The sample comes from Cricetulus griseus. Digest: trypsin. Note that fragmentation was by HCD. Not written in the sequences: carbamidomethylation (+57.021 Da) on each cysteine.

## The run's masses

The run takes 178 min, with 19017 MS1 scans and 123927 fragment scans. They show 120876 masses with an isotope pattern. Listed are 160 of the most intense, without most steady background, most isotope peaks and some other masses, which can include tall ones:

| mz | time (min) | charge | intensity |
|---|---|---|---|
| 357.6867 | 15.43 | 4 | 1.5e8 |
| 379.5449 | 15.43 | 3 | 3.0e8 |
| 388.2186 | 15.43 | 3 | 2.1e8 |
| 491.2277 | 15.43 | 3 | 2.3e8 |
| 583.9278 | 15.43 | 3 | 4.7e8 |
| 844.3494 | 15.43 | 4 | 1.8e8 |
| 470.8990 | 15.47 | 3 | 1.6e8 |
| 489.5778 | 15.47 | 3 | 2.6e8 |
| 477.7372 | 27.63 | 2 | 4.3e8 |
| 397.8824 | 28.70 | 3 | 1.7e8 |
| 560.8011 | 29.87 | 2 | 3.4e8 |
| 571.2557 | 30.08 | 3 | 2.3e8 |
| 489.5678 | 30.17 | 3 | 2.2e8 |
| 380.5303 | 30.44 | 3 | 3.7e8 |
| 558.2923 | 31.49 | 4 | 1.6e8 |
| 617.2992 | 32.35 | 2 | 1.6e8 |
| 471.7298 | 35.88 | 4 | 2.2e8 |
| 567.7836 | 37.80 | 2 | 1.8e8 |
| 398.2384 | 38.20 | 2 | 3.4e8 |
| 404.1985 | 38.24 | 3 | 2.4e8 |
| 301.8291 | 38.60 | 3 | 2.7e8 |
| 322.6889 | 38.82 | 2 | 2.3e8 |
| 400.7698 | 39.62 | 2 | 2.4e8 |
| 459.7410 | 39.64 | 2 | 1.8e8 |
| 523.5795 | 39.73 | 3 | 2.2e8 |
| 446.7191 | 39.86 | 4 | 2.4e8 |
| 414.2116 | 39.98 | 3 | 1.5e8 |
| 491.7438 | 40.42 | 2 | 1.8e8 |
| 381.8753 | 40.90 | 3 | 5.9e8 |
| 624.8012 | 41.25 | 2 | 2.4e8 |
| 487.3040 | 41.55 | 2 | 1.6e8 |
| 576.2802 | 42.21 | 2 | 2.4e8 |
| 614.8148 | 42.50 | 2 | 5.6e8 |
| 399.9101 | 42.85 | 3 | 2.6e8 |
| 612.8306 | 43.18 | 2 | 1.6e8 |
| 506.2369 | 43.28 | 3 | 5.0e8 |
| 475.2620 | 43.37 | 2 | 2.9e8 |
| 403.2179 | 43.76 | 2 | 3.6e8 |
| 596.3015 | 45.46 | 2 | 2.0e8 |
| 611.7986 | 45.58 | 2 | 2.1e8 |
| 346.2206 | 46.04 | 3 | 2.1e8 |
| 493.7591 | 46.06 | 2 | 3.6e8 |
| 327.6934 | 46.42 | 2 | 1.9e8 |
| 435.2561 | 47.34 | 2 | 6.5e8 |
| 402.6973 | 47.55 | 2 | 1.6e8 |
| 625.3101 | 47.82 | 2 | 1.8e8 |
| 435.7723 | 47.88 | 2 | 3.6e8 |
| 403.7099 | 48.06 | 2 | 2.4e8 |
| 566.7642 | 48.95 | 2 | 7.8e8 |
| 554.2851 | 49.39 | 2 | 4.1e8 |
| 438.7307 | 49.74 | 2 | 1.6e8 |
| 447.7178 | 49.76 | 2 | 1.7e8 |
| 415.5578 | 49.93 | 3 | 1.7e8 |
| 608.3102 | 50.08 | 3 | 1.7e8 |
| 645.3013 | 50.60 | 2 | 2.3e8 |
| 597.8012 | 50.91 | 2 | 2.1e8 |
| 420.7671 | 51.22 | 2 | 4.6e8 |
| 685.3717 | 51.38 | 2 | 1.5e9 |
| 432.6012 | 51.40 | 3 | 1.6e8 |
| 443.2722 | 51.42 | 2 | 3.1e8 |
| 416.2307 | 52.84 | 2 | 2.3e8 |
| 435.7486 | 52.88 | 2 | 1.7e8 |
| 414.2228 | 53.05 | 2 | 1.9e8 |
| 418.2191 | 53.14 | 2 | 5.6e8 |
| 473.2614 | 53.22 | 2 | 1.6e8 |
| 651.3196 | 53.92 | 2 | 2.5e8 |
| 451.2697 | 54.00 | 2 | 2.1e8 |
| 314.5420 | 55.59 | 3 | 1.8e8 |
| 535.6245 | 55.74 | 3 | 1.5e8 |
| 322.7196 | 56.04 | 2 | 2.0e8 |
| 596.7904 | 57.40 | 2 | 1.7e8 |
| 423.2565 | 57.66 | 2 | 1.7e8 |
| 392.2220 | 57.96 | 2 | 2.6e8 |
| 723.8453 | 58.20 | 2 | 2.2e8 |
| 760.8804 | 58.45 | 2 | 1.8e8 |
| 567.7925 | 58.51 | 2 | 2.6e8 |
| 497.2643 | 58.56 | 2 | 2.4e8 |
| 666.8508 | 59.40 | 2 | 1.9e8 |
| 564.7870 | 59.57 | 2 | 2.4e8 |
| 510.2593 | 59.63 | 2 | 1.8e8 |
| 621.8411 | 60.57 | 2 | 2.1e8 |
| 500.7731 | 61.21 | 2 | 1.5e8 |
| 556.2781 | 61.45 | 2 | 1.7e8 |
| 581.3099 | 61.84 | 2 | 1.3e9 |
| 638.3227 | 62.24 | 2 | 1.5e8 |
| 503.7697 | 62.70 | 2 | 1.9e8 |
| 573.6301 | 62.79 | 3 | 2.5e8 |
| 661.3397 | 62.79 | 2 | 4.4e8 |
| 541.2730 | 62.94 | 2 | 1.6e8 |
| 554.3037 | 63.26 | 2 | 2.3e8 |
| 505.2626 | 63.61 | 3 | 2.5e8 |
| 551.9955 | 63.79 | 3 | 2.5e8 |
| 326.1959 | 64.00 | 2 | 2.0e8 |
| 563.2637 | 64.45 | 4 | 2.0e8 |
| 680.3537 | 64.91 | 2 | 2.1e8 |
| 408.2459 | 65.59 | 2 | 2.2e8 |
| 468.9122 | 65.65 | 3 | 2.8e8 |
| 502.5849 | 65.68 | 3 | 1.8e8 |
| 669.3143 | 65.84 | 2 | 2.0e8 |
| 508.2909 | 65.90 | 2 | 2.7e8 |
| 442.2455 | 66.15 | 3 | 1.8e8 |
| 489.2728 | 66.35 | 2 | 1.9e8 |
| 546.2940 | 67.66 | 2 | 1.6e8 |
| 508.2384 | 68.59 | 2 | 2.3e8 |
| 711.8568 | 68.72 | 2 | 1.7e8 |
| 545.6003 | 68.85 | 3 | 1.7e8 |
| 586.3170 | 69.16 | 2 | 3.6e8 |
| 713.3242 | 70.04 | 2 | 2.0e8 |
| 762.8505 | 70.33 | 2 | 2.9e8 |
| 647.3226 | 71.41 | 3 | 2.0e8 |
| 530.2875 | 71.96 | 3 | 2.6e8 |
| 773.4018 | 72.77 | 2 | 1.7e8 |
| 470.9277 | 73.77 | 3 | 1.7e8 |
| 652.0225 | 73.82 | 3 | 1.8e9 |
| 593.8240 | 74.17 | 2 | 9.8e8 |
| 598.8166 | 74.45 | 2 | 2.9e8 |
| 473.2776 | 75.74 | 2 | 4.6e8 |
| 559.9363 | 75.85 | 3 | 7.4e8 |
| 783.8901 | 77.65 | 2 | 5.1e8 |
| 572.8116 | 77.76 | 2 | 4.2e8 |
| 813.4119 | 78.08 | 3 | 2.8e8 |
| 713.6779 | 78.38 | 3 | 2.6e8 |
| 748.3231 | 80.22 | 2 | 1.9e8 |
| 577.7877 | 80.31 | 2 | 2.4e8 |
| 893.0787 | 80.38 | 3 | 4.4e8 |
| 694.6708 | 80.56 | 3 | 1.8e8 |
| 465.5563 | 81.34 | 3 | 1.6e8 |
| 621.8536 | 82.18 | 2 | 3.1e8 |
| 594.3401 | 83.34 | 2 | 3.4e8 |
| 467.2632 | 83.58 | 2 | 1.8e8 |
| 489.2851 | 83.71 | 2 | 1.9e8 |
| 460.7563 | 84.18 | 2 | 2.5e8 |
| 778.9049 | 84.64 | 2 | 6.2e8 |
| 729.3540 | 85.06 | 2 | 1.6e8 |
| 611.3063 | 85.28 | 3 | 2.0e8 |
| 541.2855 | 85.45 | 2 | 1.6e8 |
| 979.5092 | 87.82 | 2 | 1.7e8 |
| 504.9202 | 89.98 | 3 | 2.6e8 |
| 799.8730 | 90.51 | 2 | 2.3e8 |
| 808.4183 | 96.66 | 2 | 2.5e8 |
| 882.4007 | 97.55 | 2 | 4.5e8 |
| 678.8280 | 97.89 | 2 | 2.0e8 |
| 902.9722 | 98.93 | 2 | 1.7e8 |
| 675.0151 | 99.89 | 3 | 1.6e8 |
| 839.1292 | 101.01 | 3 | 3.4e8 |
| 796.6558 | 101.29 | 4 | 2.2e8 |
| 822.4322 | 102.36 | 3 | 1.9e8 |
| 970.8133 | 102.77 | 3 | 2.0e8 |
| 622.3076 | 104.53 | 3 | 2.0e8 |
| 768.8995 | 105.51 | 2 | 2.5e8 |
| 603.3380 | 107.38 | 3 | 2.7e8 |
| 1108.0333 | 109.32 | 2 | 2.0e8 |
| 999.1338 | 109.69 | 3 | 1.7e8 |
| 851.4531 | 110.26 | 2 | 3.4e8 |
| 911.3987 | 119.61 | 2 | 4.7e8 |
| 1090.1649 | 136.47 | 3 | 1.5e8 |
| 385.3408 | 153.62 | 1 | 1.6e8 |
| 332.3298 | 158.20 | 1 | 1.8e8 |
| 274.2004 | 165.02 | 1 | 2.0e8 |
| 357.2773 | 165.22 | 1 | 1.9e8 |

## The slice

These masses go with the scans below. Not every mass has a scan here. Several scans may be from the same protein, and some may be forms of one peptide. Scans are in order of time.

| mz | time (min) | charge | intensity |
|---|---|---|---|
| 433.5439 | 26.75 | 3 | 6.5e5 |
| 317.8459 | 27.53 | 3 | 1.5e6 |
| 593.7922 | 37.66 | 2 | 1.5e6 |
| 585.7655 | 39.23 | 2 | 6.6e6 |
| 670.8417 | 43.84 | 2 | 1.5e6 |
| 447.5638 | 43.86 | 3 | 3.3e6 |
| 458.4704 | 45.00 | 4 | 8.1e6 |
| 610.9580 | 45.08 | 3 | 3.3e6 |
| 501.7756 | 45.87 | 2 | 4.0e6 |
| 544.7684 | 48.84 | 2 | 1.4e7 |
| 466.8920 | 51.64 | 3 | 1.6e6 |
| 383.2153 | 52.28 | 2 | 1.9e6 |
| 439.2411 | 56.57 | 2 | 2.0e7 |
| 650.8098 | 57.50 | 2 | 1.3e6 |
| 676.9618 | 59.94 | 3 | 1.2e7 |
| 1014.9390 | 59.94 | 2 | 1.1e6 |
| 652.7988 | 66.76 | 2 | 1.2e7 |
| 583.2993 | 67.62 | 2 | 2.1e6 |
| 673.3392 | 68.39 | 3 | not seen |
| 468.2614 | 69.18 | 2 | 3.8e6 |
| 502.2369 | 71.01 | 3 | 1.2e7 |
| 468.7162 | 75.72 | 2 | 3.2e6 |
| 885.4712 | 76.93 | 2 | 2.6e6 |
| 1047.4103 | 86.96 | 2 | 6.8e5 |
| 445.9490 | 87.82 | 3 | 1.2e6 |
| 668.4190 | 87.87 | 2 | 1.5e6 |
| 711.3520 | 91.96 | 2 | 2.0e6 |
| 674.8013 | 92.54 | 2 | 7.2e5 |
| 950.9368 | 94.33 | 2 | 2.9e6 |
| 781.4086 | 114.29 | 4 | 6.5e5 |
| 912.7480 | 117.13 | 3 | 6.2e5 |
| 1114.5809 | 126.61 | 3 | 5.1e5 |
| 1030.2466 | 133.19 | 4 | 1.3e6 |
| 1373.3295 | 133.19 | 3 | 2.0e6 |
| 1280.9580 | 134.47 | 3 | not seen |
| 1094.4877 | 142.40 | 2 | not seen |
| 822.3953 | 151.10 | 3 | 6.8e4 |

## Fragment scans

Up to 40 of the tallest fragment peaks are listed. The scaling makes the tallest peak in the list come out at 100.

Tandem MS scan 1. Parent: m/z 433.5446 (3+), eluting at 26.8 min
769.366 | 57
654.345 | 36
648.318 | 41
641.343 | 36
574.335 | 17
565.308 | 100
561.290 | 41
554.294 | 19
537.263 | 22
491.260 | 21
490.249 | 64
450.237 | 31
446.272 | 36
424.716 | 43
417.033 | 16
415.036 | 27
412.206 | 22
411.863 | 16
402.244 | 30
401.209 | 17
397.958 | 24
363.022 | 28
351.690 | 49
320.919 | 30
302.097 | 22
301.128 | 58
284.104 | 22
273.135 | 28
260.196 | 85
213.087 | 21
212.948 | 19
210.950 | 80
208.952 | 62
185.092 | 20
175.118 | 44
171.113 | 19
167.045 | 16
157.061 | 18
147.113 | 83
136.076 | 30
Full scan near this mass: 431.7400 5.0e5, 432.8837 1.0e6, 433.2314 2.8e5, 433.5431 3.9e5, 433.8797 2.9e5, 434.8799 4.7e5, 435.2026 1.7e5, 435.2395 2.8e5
Explained peaks: y1 147.11, y2 260.20, internal ADD 302.10, b4 450.24, y4 490.25, b5 537.26, y5 561.29, y6 648.32
Match: KSSFSNSADDIK
P(correct): 99%
Runners-up: none found

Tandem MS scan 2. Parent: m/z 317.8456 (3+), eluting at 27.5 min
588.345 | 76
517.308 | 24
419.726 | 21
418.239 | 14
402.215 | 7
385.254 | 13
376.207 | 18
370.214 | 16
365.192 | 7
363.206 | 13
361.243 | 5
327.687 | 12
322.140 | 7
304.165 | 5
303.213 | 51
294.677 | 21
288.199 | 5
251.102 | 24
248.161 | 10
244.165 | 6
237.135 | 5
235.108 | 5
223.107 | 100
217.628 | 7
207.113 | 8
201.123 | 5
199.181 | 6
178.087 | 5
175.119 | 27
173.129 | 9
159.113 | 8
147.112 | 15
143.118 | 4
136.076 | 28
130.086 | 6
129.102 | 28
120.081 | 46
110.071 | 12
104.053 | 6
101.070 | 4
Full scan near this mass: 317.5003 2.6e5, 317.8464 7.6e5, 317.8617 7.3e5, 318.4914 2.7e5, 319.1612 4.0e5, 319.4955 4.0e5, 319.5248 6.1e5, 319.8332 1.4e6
Explained peaks: Y immonium 136.08, a2 173.13, y1 175.12, b2 201.12, internal YA-CO 207.11, internal SY-CO 223.11, internal YA 235.11, internal SY 251.10, y5(2+) 294.68, y2 303.21, internal SYA 322.14, y6(2+) 376.21, y3 418.24, y7(2+) 419.73, y4 517.31, y5 588.35
Match: LSYAVDKR
P(correct): 99%
Runners-up: none found

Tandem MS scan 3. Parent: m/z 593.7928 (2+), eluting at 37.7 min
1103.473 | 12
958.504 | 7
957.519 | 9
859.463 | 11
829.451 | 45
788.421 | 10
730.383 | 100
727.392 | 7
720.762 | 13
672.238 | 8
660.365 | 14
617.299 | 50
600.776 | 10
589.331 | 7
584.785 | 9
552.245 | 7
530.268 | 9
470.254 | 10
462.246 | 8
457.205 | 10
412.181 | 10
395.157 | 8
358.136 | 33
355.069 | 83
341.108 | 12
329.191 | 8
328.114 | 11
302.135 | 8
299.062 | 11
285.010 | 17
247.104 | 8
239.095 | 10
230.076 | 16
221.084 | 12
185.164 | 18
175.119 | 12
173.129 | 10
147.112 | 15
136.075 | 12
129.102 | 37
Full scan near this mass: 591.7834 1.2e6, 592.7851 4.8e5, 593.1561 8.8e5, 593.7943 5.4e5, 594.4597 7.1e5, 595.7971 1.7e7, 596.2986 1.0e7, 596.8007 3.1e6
Explained peaks: y1 175.12, b2 230.08, y3 329.19, b3-NH3 341.11, b3 358.14, b4 457.21, y9-H2O(2+) 470.25, y5 530.27, parent-H2O(2+) 584.79, y6 617.30, y7 730.38, y8 829.45, y9 957.52
Match: DNQVLSNSGPR
P(correct): 99%
Runners-up: none found

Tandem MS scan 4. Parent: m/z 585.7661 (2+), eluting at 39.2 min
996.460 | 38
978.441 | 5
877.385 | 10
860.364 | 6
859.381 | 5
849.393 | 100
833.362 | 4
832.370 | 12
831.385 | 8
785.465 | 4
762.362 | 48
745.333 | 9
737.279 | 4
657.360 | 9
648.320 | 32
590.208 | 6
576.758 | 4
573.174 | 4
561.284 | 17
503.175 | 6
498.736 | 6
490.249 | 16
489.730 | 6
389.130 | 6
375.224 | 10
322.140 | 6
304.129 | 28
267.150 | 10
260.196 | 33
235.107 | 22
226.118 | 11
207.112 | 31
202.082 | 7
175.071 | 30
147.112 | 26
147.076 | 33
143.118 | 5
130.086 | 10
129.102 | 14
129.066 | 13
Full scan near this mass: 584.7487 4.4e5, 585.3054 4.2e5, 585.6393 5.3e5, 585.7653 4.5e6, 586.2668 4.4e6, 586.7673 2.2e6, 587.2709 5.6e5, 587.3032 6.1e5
Relative to scan 1, the neutral mass is about 128.09 Da lighter. Shared peaks include that scan's y1, y2, y4, y5 and y6. Shifted by that mass: that scan's b4 to 322.14 (b3 here).
Explained peaks: y1-H2O 129.10, y1-NH3 130.09, a2 147.08, y1 147.11, b2 175.07, internal SN 202.08, internal SF-CO 207.11, internal SF 235.11, y2 260.20, b3-H2O 304.13, b3 322.14, y3 375.22, internal SADD 389.13, y9-H2O(2+) 489.73, y4 490.25, y9(2+) 498.74, y5 561.28, parent-H2O(2+) 576.76, y6 648.32, y7-NH3 745.33, y7 762.36, y8-H2O 831.39, y8-NH3 832.37, y8 849.39, y9-H2O 978.44, y9 996.46
Match: SSFSNSADDIK
P(correct): 99%
Runners-up: none found

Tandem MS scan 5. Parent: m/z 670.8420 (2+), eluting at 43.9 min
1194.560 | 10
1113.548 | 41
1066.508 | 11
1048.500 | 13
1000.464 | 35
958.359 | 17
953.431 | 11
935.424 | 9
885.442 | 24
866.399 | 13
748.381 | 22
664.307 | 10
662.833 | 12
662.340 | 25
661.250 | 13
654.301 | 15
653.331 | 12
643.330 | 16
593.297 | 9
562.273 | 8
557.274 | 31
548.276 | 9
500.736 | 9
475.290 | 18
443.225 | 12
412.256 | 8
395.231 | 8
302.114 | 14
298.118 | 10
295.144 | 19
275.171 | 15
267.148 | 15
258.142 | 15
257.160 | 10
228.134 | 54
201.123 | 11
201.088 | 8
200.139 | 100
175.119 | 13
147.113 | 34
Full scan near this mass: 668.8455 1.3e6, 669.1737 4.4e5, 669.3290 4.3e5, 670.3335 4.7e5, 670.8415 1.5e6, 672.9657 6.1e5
Explained peaks: y1 147.11, a2 200.14, internal SL 201.12, b2 228.13, y2-H2O 257.16, y2-NH3 258.14, y2 275.17, y8(2+) 443.23, y4 475.29, y9(2+) 500.74, y10-H2O(2+) 548.28, y10(2+) 557.27, b5 593.30, y6-H2O 643.33, y7 748.38, b8 866.40, y8 885.44, b9-H2O 935.42, b9 953.43, y9 1000.46, b10-H2O 1048.50, b10 1066.51, y10 1113.55, b11 1194.56
Match: NIIDHSADSLQK
P(correct): 99%
Runners-up: none found

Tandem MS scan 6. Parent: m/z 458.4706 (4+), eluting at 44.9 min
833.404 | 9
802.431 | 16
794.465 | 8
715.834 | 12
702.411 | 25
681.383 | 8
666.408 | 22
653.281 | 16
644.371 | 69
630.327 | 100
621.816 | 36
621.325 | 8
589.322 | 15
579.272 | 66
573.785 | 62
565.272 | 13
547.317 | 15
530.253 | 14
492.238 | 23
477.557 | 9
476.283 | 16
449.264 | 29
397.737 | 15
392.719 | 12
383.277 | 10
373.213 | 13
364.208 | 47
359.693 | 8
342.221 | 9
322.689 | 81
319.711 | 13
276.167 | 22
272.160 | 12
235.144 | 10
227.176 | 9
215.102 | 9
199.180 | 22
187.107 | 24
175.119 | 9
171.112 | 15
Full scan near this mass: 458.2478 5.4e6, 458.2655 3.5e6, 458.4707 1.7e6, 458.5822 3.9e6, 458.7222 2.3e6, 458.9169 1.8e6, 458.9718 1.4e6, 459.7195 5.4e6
Explained peaks: y6(2+) 359.69, y12(3+) 477.56, y9(2+) 530.25, y12(2+) 715.83, y7 833.40
Match: LTWHAYPEDAENKEK
P(correct): 90%
Runners-up: none found

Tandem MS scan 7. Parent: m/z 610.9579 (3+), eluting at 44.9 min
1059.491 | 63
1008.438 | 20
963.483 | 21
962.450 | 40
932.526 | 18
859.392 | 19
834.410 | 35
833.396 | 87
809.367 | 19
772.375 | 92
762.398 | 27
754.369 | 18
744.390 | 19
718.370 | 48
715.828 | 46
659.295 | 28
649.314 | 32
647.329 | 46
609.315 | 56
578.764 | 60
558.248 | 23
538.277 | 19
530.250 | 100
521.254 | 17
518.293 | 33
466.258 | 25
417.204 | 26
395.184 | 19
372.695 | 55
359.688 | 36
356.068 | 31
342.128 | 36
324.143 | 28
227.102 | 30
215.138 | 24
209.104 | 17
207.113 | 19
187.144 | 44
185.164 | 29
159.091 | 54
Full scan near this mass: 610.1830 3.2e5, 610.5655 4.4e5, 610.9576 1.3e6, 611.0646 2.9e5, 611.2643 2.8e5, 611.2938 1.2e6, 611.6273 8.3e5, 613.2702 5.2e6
Same neutral mass as scan 6, at another charge and at about the same time. Recurring here: that scan's y6(2+), y7, y9(2+) and y12(2+).
Explained peaks: W immonium 159.09, a2 187.14, internal HA 209.10, b2 215.14, internal PE 227.10, internal WH 324.14, internal PED 342.13, y6(2+) 359.69, internal WHA 395.18, y7(2+) 417.20, y4 518.29, y9(2+) 530.25, b4 538.28, internal WHAY 558.25, b5 609.32, y5 647.33, y12(2+) 715.83, y6 718.37, b6-H2O 754.37, b6 772.38, y7 833.40, y14(2+) 859.39, y9 1059.49
Match: LTWHAYPEDAENKEK
P(correct): 99%
Runners-up: none found

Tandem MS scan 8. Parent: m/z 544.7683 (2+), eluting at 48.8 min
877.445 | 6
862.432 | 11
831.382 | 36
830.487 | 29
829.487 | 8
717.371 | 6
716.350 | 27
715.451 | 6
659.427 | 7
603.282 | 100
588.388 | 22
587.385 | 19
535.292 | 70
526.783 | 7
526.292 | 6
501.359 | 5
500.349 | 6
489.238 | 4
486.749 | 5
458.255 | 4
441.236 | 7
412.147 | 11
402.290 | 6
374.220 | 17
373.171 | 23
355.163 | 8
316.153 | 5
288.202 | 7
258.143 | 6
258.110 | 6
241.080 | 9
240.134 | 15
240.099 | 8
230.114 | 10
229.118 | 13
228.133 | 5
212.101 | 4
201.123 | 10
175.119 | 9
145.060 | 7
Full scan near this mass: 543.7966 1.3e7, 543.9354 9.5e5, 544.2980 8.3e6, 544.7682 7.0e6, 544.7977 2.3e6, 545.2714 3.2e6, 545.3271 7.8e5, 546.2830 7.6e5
Explained peaks: no ion series assigned
Match: not identified

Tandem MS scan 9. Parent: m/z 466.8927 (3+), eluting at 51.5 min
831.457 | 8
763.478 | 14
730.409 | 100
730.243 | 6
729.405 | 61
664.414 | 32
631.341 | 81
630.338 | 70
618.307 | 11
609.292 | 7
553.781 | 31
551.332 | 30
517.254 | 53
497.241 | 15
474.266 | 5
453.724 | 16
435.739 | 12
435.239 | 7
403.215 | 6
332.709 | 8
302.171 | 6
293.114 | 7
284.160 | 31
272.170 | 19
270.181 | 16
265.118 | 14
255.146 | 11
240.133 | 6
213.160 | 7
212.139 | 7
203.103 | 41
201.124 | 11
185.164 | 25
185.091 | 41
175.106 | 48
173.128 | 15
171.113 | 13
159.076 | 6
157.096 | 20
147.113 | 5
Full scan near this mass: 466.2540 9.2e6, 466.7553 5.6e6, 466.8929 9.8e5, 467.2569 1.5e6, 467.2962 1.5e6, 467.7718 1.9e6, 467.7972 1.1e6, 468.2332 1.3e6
Explained peaks: a2 265.12, b2 293.11, y7(2+) 453.72, y8(2+) 497.24, y9(2+) 553.78, y10-H2O(2+) 609.29, y10(2+) 618.31
Match: YELSPEAYDRR
P(correct): 90%
Runners-up: none found
Looks chimeric with: TTVINMPR, 2+, precursor 466.25. Ions: b2 203.10, y2 272.17, b3 302.17, y3 403.22, y4 517.25, y5 630.34, y6 729.41

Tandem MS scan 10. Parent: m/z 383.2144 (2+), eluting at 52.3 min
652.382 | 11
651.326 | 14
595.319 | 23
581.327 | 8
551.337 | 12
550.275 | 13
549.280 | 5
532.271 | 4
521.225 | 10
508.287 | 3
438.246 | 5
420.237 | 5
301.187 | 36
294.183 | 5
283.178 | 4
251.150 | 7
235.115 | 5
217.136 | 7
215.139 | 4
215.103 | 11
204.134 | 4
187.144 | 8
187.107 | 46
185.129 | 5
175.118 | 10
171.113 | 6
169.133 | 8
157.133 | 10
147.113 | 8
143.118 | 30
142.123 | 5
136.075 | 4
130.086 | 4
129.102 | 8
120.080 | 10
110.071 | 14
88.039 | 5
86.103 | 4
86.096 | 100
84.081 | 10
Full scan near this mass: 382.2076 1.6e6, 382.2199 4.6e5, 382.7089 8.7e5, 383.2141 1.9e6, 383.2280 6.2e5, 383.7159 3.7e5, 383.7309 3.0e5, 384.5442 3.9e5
Explained peaks: L/I immonium 86.10, F immonium 120.08, a2 143.12, b2 171.11, y1 175.12, y4 508.29, y5 595.32
Match: GLSSFVR
P(correct): 80%
Runners-up: none found

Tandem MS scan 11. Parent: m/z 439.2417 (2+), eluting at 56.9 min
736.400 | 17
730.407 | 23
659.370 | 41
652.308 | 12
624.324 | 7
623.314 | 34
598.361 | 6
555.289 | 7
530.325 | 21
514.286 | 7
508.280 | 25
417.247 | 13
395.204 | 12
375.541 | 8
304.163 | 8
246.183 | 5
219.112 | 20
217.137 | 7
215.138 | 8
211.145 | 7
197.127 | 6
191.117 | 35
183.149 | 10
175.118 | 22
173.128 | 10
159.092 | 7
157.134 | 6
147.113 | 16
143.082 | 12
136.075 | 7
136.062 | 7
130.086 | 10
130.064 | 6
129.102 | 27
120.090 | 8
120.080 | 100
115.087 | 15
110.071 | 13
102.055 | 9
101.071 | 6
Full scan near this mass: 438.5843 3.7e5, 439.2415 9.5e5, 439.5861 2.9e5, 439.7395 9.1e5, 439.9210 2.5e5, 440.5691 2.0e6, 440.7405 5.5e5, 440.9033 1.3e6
Explained peaks: E immonium 102.06, F immonium 120.08, y1 175.12, a2 191.12, b2 219.11, y2 304.16, y3 417.25, y4 530.33, y5 659.37, y6 730.41
Match: FAEIIER
P(correct): 99%
Runners-up: none found

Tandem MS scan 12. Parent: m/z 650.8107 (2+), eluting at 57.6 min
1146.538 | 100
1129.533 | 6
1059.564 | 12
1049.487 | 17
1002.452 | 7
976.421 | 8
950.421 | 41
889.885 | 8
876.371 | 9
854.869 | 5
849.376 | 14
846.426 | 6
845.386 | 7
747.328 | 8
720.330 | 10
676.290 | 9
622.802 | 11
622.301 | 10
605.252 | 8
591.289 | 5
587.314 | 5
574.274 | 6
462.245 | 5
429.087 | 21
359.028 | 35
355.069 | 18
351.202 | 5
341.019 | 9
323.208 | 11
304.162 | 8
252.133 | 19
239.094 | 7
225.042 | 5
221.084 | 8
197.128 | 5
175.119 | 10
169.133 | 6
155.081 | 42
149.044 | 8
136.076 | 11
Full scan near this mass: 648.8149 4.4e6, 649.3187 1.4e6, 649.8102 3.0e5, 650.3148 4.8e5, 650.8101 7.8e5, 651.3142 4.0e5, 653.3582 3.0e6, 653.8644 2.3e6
Explained peaks: b2 155.08, internal PV-CO 169.13, y1 175.12, internal PV 197.13, b3 252.13, a4 323.21, b4 351.20, y3 462.25, y4 591.29, y10(2+) 622.30, y10(2+) isotope 622.80, y5 720.33, y6 849.38, y7 950.42, y8 1049.49, y9 1146.54
Match: GPPVTEEEWTR
P(correct): 99%
Runners-up: none found

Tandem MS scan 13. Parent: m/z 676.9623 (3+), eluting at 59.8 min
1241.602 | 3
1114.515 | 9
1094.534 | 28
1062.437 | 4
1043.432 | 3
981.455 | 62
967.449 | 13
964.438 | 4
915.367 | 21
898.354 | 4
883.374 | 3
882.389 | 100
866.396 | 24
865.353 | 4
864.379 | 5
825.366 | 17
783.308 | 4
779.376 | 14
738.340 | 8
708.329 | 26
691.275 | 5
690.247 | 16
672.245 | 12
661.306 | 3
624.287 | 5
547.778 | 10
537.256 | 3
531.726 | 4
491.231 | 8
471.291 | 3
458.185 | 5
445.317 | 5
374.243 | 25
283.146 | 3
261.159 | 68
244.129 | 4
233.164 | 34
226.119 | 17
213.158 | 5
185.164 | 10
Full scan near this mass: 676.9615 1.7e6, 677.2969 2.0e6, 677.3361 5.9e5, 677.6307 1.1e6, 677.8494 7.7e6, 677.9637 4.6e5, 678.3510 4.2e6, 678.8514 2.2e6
Explained peaks: b2-H2O 226.12, b2 244.13, y2 261.16, b8(2+) 458.19, b9(2+) 531.73, y12-H2O(2+) 661.31, b6-H2O 672.25, b6 690.25, y6 708.33, y7 779.38, y8 866.40, b8-NH3 898.35, b8 915.37, y9 967.45, b9 1062.44, y10 1114.52
Match: DKDDDTPQFTSAGENFNK
P(correct): 90%
Runners-up: none found
Looks chimeric with: LFIVGSNSSSSTR, 2+, precursor 677.85. Ions: b3 374.24, y7 738.34, y8 825.37, y9 882.39, y10 981.46

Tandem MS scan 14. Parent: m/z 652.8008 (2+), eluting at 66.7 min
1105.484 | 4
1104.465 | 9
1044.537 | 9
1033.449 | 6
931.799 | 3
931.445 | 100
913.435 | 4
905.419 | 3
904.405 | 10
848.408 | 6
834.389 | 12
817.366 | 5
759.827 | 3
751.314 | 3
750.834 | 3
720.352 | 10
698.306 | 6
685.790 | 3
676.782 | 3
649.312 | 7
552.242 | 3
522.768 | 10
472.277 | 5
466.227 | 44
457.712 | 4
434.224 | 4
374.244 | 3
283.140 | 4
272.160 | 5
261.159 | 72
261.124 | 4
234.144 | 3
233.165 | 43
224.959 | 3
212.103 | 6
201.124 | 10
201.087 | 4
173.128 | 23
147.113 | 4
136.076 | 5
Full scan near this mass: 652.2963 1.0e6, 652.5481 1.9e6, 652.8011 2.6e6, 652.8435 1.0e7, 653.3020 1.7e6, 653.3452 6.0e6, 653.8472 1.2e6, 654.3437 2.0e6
Explained peaks: Y immonium 136.08, y1 147.11, a2 173.13, b2 201.12, b3 272.16, y7 817.37, y8 904.41, y9 1033.45
Match: SLAESYFDSTGK
P(correct): 90%
Runners-up: none found
Looks chimeric with: FLIPNASQAESK, 2+, precursor 652.84. Ions: y2 234.14, b2 261.16, b3 374.24, y4 434.22, y6 649.31, y7 720.35, y9 931.45, y10 1044.54

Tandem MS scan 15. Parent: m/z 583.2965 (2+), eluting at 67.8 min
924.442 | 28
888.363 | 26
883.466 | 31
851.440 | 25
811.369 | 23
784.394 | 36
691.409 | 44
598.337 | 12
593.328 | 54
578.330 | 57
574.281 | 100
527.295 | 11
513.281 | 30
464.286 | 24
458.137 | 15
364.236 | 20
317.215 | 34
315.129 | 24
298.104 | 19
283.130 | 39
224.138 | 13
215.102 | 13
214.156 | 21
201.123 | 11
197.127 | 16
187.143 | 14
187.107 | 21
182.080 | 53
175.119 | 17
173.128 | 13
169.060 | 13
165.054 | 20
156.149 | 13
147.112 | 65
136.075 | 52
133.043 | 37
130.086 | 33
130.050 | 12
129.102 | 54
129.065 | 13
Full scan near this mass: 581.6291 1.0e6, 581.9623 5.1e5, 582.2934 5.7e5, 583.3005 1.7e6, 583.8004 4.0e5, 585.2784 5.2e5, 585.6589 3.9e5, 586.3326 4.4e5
Explained peaks: Y immonium 136.08, y1 182.08, y2 283.13, b3 364.24, b4 527.30, b5 598.34, b7 784.39, b8 883.47
Match: LLHYAGEVTY
P(correct): 99%
Runners-up: none found

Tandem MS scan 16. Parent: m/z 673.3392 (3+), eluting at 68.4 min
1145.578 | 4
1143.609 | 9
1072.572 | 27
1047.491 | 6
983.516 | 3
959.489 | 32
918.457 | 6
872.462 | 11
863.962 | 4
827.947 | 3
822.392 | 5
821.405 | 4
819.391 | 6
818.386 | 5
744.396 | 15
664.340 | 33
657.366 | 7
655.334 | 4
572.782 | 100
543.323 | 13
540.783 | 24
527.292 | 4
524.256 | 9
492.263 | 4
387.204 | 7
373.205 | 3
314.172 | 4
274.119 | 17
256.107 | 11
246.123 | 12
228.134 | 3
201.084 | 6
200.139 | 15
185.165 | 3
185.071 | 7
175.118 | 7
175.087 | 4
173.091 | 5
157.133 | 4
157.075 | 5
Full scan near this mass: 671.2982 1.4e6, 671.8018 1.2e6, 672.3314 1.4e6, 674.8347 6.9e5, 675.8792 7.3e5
Explained peaks: y1 175.12, b10(2+) 524.26, y6 657.37, y7 744.40, y15-H2O(2+) 821.41, b16(2+) 822.39, y8 872.46, b9 918.46, b10 1047.49
Match: SAISVGSRCEVQSPGQSLR
P(correct): 90%
Runners-up: none found

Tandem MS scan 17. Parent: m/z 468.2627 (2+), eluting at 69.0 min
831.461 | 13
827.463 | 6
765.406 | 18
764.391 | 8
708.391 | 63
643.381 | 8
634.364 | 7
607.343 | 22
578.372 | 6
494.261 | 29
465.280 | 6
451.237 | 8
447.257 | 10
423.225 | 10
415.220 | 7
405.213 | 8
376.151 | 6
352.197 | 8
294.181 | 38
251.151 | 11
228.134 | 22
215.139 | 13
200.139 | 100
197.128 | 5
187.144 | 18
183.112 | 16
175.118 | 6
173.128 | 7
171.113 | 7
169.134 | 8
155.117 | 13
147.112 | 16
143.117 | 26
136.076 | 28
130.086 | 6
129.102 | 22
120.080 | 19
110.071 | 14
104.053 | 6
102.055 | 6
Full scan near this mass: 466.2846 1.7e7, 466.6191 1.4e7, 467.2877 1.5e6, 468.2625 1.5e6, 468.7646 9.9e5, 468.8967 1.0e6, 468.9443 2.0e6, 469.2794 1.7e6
Explained peaks: E immonium 102.06, F immonium 120.08, y1-H2O 129.10, y1-NH3 130.09, y1 147.11, internal LT-CO 187.14, internal LT-H2O 197.13, a2 200.14, internal LT 215.14, b2 228.13, y2 294.18, y3-H2O 405.21, internal TIAE 415.22, y3 423.23, y4 494.26, y5 607.34, y6 708.39
Match: NLTIAEFK
P(correct): 99%
Runners-up: none found

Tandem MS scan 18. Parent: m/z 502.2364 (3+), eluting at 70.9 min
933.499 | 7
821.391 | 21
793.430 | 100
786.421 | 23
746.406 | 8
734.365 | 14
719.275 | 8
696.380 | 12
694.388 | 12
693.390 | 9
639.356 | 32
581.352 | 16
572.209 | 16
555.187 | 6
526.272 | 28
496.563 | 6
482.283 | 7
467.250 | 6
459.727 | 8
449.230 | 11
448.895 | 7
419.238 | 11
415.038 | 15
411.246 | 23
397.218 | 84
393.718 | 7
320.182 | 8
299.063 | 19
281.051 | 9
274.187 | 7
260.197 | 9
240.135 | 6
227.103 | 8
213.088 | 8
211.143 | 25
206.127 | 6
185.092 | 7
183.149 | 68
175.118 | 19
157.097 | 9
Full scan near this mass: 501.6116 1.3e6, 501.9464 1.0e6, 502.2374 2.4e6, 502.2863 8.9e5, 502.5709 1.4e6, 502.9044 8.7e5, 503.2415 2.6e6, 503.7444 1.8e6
Explained peaks: y1 175.12, y3(2+) 206.13, y2 274.19, y5(2+) 320.18, y6(2+) 393.72, y3 411.25, y11(3+) 448.90, y11(3+) isotope 449.23, y7(2+) 467.25, parent-NH3(3+) 496.56, y4 526.27, b5-NH3 555.19, b5 572.21, y5 639.36, b6 719.28, y6 786.42, y7 933.50
Match: CPENAFFLDHVR
P(correct): 99%
Runners-up: none found

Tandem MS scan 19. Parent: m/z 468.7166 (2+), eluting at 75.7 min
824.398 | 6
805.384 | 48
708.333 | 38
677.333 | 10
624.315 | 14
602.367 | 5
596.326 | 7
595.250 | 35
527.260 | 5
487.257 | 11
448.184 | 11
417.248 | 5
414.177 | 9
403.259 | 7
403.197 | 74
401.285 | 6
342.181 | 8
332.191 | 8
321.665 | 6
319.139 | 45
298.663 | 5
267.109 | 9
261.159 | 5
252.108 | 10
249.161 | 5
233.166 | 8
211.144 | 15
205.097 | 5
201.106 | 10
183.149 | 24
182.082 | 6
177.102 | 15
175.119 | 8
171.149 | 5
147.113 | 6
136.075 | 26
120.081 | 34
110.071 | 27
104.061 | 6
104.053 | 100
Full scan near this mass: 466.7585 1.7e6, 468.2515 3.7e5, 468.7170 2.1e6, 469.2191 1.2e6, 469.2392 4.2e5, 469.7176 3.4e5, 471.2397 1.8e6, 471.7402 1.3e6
Explained peaks: M immonium 104.05, H immonium 110.07, F immonium 120.08, Y immonium 136.08, y1 182.08, internal PL-CO 183.15, a2 201.11, internal PL 211.14, internal LF-CO 233.17, internal LF 261.16, internal EH 267.11, y2 319.14, b3 342.18, y6(2+) 403.20, internal FEH 414.18, y3 448.18, internal PLFE 487.26, internal LFEH 527.26, y4 595.25, internal PLFEH 624.32, y5 708.33, y6 805.38
Match: MPLFEHY
P(correct): 99%
Runners-up: none found

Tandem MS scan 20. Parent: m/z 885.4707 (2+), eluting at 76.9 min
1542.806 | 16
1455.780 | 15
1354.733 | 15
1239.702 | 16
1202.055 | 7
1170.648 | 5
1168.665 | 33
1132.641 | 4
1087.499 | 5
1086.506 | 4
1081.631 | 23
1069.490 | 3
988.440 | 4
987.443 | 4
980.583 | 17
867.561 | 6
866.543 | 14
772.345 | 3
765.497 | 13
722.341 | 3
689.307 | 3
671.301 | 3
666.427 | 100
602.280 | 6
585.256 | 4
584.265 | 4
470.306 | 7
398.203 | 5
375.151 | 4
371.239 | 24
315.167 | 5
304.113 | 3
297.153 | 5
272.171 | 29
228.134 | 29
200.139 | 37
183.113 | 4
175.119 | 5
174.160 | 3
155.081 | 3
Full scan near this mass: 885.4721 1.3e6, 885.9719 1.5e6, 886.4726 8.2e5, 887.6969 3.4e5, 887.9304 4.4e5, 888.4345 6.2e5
Explained peaks: y1 175.12, a2 200.14, b2 228.13, y2 272.17, b3-H2O 297.15, internal STD 304.11, b3 315.17, y3 371.24, internal STDA 375.15, b4-H2O 398.20, y4 470.31, b6-H2O 584.27, b6-NH3 585.26, b6 602.28, y6 666.43, b7-H2O 671.30, b7 689.31, y7 765.50, b8-H2O 772.35, y8 866.54, y9 980.58, b10-H2O 987.44, b10-H2O isotope 988.44, y10 1081.63, b11-H2O 1086.51, y11 1168.67, y12 1239.70, y13 1354.73, y14 1455.78, y15 1542.81
Match: NLSTDASTNTVPVVVPR
P(correct): 99%
Runners-up: none found

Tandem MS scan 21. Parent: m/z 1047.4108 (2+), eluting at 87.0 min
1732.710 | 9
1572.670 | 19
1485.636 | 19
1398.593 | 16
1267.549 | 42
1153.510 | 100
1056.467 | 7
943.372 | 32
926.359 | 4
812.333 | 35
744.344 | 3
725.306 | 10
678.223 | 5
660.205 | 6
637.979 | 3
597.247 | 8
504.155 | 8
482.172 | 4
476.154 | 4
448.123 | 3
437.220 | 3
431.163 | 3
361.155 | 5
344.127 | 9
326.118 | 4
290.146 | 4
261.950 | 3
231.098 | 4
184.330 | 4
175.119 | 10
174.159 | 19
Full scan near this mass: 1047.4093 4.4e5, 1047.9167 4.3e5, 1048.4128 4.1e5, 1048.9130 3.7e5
Explained peaks: y1 175.12, b2 231.10, y2 290.15, b3-H2O 344.13, y3 437.22, b4-H2O 504.16, y4 597.25, b6-H2O 678.22, y5 725.31, y6 812.33, y7-NH3 926.36, y7 943.37, y8 1056.47, y9 1153.51, y10 1267.55, y11 1398.59, y12 1485.64, y13 1572.67, y14 1732.71
Match: ETMCSSMNPIMSQCFDR
P(correct): 99%
Runners-up: none found

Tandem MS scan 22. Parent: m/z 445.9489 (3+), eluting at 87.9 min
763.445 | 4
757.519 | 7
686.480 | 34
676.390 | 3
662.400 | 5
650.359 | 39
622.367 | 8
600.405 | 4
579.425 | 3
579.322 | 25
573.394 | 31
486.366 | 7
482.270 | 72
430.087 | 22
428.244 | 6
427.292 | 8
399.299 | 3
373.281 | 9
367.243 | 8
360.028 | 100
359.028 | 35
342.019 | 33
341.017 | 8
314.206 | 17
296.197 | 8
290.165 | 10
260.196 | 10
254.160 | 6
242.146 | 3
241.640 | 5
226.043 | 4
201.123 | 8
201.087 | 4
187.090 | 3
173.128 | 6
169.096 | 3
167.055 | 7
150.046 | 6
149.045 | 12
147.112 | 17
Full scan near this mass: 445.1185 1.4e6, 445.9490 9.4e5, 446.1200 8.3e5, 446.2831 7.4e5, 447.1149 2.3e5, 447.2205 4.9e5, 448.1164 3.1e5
Explained peaks: y1 147.11, internal PA 169.10, internal LS-CO 173.13, internal LS 201.12, b4(2+) 241.64, b2 254.16, y2 260.20, b5(2+) 290.17, internal LSL-H2O 296.20, internal LSL 314.21, b3 367.24, y3 373.28, internal LSLL 427.29, b4 482.27, y4 486.37, y5 573.39, b5 579.32, a6 622.37, b6 650.36, y6 686.48, y7 757.52, b7 763.45
Match: RPIDPALSLLIK
P(correct): 99%
Runners-up: none found

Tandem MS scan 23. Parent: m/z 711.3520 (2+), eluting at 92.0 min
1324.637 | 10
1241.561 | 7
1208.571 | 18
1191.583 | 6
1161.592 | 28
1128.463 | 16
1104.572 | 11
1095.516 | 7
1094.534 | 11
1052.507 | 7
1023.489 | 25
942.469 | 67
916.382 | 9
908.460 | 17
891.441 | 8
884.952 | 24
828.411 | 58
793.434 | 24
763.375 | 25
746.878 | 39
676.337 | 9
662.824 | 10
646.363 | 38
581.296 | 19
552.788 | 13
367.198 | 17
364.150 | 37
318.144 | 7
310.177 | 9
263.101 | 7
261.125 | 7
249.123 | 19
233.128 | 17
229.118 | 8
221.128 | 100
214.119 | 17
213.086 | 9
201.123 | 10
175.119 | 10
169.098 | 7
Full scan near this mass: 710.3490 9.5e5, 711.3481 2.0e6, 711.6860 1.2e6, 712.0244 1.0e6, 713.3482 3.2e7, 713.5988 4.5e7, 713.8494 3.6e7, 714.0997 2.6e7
Explained peaks: y1 175.12, a2 233.13, b2 261.13, b3 318.14, y9(2+) 552.79, y10(2+) 581.30, y11(2+) 662.82, y9 1104.57, y10 1161.59, y11 1324.64
Match: PYGPAEEEFVKR
P(correct): 60%
Runners-up: none found

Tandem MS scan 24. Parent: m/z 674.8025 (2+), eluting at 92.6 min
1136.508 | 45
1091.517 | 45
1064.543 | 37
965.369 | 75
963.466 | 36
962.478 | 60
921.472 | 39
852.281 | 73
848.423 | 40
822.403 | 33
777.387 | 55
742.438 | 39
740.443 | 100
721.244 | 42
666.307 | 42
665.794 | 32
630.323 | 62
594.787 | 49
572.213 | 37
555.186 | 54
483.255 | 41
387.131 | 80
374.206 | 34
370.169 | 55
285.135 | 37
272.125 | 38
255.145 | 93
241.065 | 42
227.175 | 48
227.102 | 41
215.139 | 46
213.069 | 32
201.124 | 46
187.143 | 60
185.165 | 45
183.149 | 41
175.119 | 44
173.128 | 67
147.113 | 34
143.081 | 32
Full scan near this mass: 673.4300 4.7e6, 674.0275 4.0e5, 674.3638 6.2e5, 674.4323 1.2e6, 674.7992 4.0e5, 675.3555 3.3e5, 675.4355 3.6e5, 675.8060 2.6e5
Compared with scan 18, the neutral mass is about 156.10 Da lighter. Recurring here: scan 18's b5. Moved by the same mass: that scan's y3 to 255.15 (y2 here), y4 to 370.17 (y3 here), y5 to 483.26 (y4 here), y6 to 630.32 (y5 here), y7 to 777.39 (y6 here).
Explained peaks: y2 255.15, y3 370.17, b3 387.13, y4 483.26, b5-NH3 555.19, b5 572.21, y10(2+) 594.79, y5 630.32, parent-H2O(2+) 665.79, y6 777.39, y7 848.42, y8 962.48, y9 1091.52
Match: CPENAFFLDHV
P(correct): 99%
Runners-up: none found

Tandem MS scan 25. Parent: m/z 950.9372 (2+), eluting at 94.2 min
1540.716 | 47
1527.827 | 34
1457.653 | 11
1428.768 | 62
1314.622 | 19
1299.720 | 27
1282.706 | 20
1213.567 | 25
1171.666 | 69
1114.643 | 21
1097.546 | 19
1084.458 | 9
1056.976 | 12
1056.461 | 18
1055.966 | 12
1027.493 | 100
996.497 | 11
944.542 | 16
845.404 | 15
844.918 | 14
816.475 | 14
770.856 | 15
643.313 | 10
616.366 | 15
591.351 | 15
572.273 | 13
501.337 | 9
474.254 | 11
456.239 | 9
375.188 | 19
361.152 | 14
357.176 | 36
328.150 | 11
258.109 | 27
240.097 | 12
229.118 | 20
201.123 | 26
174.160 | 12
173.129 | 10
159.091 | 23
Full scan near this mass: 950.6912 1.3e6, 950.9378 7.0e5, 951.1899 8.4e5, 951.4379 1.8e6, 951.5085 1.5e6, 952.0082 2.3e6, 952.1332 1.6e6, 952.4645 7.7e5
Explained peaks: W immonium 159.09, a2 173.13, b2 201.12, internal PET 328.15, b3 361.15, y5 572.27, y6 643.31, y13(2+) 770.86, y9 1027.49, y10 1213.57, y11 1314.62, y13 1540.72
Match: SLCPETWPTWAGRPQD
P(correct): 90%
Runners-up: none found

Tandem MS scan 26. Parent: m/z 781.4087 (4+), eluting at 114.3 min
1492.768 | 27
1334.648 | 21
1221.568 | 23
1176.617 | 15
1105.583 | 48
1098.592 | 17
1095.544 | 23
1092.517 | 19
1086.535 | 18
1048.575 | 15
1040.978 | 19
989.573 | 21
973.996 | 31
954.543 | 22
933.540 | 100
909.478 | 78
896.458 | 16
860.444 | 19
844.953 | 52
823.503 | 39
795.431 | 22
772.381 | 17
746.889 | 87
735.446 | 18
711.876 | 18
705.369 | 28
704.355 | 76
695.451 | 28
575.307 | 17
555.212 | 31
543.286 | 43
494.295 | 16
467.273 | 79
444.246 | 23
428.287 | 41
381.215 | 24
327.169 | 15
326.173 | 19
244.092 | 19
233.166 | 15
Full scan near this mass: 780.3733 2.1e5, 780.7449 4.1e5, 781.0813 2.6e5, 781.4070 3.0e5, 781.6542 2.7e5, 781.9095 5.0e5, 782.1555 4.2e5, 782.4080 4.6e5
Explained peaks: internal AGD 244.09, internal PVE 326.17, internal PTQ 327.17, y3 381.22, y8(2+) 467.27, y4 494.30, y6 735.45, b13(2+) 746.89, b14(2+) 795.43, b15(2+) 844.95, b16(2+) 909.48, y8 933.54, b17(2+) 974.00, y9 1048.58, b20-H2O(2+) 1086.54, b20(2+) 1095.54, b10 1098.59, y10 1105.58, y11 1176.62, b13 1492.77
Match: VVEKDSDVLLHWAPVEEAGDPTQILFSK
P(correct): 90%
Runners-up: none found

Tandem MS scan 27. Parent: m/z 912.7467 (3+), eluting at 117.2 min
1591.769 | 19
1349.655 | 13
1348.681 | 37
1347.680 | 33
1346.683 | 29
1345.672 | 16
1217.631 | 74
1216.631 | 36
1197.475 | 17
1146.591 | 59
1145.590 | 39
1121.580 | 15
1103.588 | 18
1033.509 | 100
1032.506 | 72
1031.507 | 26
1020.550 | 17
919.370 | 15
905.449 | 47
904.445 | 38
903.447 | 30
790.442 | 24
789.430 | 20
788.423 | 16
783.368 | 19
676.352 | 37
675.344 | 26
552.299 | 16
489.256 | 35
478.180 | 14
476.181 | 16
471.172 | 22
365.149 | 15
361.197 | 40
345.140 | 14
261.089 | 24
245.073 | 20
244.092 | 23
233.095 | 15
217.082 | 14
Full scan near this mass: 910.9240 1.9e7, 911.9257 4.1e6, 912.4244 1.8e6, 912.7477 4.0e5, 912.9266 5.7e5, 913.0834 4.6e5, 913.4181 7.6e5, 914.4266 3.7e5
Explained peaks: y2-H2O 261.09, b11-H2O(2+) 552.30, b9-NH3 904.45, b10 1020.55, b11-H2O 1103.59, b11 1121.58, y10 1197.48
Match: YGAFVKPSAVTVGDFPEEDYGLDEM
P(correct): 60%
Runners-up: none found

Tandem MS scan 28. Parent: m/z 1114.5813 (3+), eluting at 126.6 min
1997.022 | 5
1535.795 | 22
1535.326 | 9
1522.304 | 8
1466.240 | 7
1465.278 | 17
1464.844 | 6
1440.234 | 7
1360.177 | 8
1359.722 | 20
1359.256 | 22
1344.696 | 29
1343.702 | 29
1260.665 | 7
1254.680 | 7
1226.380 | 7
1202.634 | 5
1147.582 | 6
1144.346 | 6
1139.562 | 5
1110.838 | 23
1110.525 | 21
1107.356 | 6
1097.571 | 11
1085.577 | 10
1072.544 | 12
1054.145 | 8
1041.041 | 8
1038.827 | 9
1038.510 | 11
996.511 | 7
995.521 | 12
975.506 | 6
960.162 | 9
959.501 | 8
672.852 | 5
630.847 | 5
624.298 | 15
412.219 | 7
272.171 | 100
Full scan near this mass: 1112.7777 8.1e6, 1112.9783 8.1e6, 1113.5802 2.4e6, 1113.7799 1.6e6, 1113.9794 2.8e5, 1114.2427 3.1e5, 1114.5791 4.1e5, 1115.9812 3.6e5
Explained peaks: y2 272.17, b5 412.22, b7 624.30, y13(2+) 672.85, y19(2+) 975.51, y9 996.51, y20(2+) 1041.04, y21(2+) 1097.57, b12 1147.58, b13 1260.67, y13 1344.70, y28(2+) 1465.28, y30(2+) 1522.30, b16 1535.80, b20 1997.02
Match: SPLGGPDPAELLLMGSYLGKPGPPQPALAQ[+0.9840]DPR selected as M+1
P(correct): 50%
Runners-up: SPLGGPDPAELLLMGSYLGKPGPPQ[+0.9840]PALAQDPR selected as M+1 40%

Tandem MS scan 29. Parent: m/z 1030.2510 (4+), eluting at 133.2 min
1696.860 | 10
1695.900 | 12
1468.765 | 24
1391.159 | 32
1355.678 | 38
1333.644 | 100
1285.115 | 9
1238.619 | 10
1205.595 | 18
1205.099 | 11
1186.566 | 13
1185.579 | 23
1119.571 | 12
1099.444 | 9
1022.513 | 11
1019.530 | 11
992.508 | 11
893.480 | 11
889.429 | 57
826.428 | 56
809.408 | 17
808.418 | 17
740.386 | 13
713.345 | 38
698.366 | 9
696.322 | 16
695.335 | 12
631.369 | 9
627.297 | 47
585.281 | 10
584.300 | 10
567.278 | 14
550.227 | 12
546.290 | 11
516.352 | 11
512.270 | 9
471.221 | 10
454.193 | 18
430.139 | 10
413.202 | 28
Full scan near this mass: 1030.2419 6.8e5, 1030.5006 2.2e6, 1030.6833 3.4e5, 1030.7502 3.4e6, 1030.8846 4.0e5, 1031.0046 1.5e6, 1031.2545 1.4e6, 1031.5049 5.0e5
Explained peaks: internal PSVE 413.20, internal DPCG 430.14, b4-NH3 454.19, b4 471.22, internal PSVEV 512.27, y4 516.35, b5-NH3 567.28, b5 584.30, internal PSVEVD 627.30, y5 631.37, b6-H2O 695.34, b6-NH3 696.32, b6 713.35, b7-H2O 808.42, b7-NH3 809.41, b7 826.43, y25(3+) 889.43, y7 893.48, b9-H2O 992.51, y19(2+) 1019.53, y8 1022.51, y9 1185.58, y23(2+) 1205.10, y23(2+) isotope 1205.60, b11 1238.62, y24(2+) 1285.12, y25(2+) 1333.64, y11 1355.68, y26(2+) 1391.16, y12 1468.77, y15 1695.90
Match: QVQDLELPSVEVDPCGDAQAAAEGAVLGLYEFDDLKQK
P(correct): 90%
Runners-up: none found

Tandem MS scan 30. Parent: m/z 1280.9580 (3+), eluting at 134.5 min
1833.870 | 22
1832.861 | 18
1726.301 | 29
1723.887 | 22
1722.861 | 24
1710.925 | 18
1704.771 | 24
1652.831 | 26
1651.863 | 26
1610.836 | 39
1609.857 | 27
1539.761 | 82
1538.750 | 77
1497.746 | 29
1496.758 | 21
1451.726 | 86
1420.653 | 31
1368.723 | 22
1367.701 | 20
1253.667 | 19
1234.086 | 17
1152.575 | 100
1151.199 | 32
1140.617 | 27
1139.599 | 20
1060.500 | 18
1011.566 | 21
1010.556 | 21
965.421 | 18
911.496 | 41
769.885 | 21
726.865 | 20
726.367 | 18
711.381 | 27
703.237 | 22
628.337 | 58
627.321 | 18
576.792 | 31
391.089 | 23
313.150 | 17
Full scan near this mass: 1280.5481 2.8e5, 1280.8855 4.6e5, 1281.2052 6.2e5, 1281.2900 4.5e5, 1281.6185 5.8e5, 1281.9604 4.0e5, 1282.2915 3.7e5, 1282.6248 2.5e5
Explained peaks: y11(2+) 576.79, y12(2+) 627.32, y6 628.34, y14(2+) 726.37, y14(2+) isotope 726.87, y15(2+) 769.89, b8 965.42, y11 1152.58, y14 1451.73, y15 1538.75, y15 isotope 1539.76, y16 1651.86, y17 1722.86
Match: TLYEEAEEANDISQQVANLAISPTTPGPSWPGDALR
P(correct): 60%
Runners-up: none found
Looks chimeric with: DCDPNTGEIDEEGYEDEYVLEDLEVTVADHIQK, 3+, precursor 1280.54. Ions: b3 391.09, b6 703.24, y6 711.38, y8 911.50, y9 1010.56, y10 1139.60, y13 1496.76

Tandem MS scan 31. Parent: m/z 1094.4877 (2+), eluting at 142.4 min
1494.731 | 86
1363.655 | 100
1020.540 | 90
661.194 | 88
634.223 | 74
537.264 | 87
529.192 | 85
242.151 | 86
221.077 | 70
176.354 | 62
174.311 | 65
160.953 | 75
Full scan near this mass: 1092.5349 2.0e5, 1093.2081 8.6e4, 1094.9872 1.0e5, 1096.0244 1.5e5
Explained peaks: internal LQ 242.15, b5-H2O 529.19, y4 537.26, y8 1020.54, y11 1363.66, y12 1494.73
Match: ESSQDFMDEVLQELENFK
P(correct): 60%
Runners-up: none found

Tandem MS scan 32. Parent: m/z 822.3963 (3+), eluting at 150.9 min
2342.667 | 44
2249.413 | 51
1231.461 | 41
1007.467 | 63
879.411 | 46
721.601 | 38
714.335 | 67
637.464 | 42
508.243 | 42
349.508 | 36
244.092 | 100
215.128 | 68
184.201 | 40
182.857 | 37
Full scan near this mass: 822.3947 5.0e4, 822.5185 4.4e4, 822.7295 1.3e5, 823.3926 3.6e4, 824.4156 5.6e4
Explained peaks: b3 244.09, y4 508.24, b7 714.34, y7 879.41, y8 1007.47
Match: DAGLLDEVIQEFQQELEETMK
P(correct): 90%
Runners-up: none found

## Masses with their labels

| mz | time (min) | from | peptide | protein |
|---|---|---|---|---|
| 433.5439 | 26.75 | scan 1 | KSSFSNSADDIK | HP1 alpha |
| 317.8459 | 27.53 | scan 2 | LSYAVDKR | Esf1 |
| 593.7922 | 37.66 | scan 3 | DNQVLSNSGPR | Endoplasmic reticulum transmembrane helix translocase (A0A061INW5) |
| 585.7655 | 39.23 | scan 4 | SSFSNSADDIK | HP1 alpha |
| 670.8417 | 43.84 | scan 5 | NIIDHSADSLQK | Esf1 |
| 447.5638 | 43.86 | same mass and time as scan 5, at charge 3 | NIIDHSADSLQK | Esf1 |
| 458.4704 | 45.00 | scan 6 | LTWHAYPEDAENKEK | HP1 alpha |
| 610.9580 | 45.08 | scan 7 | LTWHAYPEDAENKEK | HP1 alpha |
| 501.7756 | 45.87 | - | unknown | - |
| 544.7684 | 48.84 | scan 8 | unknown | - |
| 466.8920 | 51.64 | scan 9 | YELSPEAYDRR | Tbcb |
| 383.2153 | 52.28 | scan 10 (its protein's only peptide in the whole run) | GLSSFVR (uncertain) | Nuclear pore membrane protein 121 (A0A8C2QMH1), if the peptide is right (rests on one peptide) |
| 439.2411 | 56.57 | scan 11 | FAEIIER | Lap3 |
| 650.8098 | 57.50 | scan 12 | GPPVTEEEWTR | TBC1 domain family member 17 (G3I717) |
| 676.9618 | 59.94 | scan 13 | DKDDDTPQFTSAGENFNK | Lap3 |
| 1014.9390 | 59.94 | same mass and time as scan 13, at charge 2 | DKDDDTPQFTSAGENFNK | Lap3 |
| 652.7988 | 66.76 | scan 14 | SLAESYFDSTGK | Lancl1 |
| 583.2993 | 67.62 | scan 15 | LLHYAGEVTY | Myo1c |
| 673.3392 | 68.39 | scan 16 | SAISVGSRCEVQSPGQSLR | Tbcb |
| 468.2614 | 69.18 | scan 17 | NLTIAEFK | Tbcb |
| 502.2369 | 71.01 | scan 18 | CPENAFFLDHVR | Myo1c |
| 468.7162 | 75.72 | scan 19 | MPLFEHY | Lap3 |
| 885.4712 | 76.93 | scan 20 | NLSTDASTNTVPVVVPR | Larp4b |
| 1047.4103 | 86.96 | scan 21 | ETMCSSMNPIMSQCFDR | Myo1c |
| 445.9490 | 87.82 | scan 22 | RPIDPALSLLIK | Esf1 |
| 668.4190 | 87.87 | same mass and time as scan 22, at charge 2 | RPIDPALSLLIK | Esf1 |
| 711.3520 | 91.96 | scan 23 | PYGPAEEEFVKR (uncertain) | Mrps9, if the peptide is right |
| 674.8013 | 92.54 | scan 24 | CPENAFFLDHV | Myo1c |
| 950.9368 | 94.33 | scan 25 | SLCPETWPTWAGRPQD | Myo1c |
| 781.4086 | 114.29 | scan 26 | VVEKDSDVLLHWAPVEEAGDPTQILFSK | TBC1 domain family member 17 (G3I717) |
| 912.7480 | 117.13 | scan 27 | YGAFVKPSAVTVGDFPEEDYGLDEM (uncertain) | Tbcb, if the peptide is right |
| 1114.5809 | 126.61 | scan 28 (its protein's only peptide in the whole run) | SPLGGPDPAELLLMGSYLGKPGPPQPALAQ[+0.9840]DPR selected as M+1 (uncertain) | Nuclear pore membrane protein 121 (A0A8C2QMH1) (rests on one peptide) |
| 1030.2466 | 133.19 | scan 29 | QVQDLELPSVEVDPCGDAQAAAEGAVLGLYEFDDLKQK | Lap3 |
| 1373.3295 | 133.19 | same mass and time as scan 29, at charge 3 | QVQDLELPSVEVDPCGDAQAAAEGAVLGLYEFDDLKQK | Lap3 |
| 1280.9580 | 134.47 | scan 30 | TLYEEAEEANDISQQVANLAISPTTPGPSWPGDALR (uncertain) | Ncdn, if the peptide is right |
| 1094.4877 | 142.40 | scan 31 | ESSQDFMDEVLQELENFK (uncertain) | Rabl2b, if the peptide is right |
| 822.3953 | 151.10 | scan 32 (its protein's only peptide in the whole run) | DAGLLDEVIQEFQQELEETMK | Gmeb2 (rests on one peptide) |

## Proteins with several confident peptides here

- Scans 1, 4, 6 and 7: 3 peptides of Chromobox 5 (HP1 alpha, Q6E6J6). These scans cover residues 91-102 and 172-186 of its 191 residues.
- Scans 2, 5 and 22: 3 peptides of ESF1 homolog isoform X3 (Esf1, A0A9J7JV48). These scans cover residues 49-56, 172-183 and 805-816 of its 834 residues.
- Scans 9, 16 and 17: 3 peptides of Tubulin-folding cofactor B (Tbcb, A0A9J7GNU9). These scans cover residues 31-38, 107-117 and 157-175 of its 244 residues. Scan 27 may belong here too.
- Scans 11, 13, 19 and 29: 4 peptides of Cytosol aminopeptidase (Lap3, A0A098KXE1). These scans cover residues 44-61, 131-168, 215-221 and 432-438 of its 519 residues.
- Scans 12 and 26: 2 peptides of TBC1 domain family member 17 (I79_019298, G3I717). These scans cover residues 37-64 and 279-289 of its 673 residues.
- Scans 15, 18, 21, 24 and 25: 5 peptides of Unconventional myosin-Ic (Myo1c, A0A8C2M4C8). These scans cover residues 544-553, 572-588, 677-692 and 802-813 of its 1063 residues.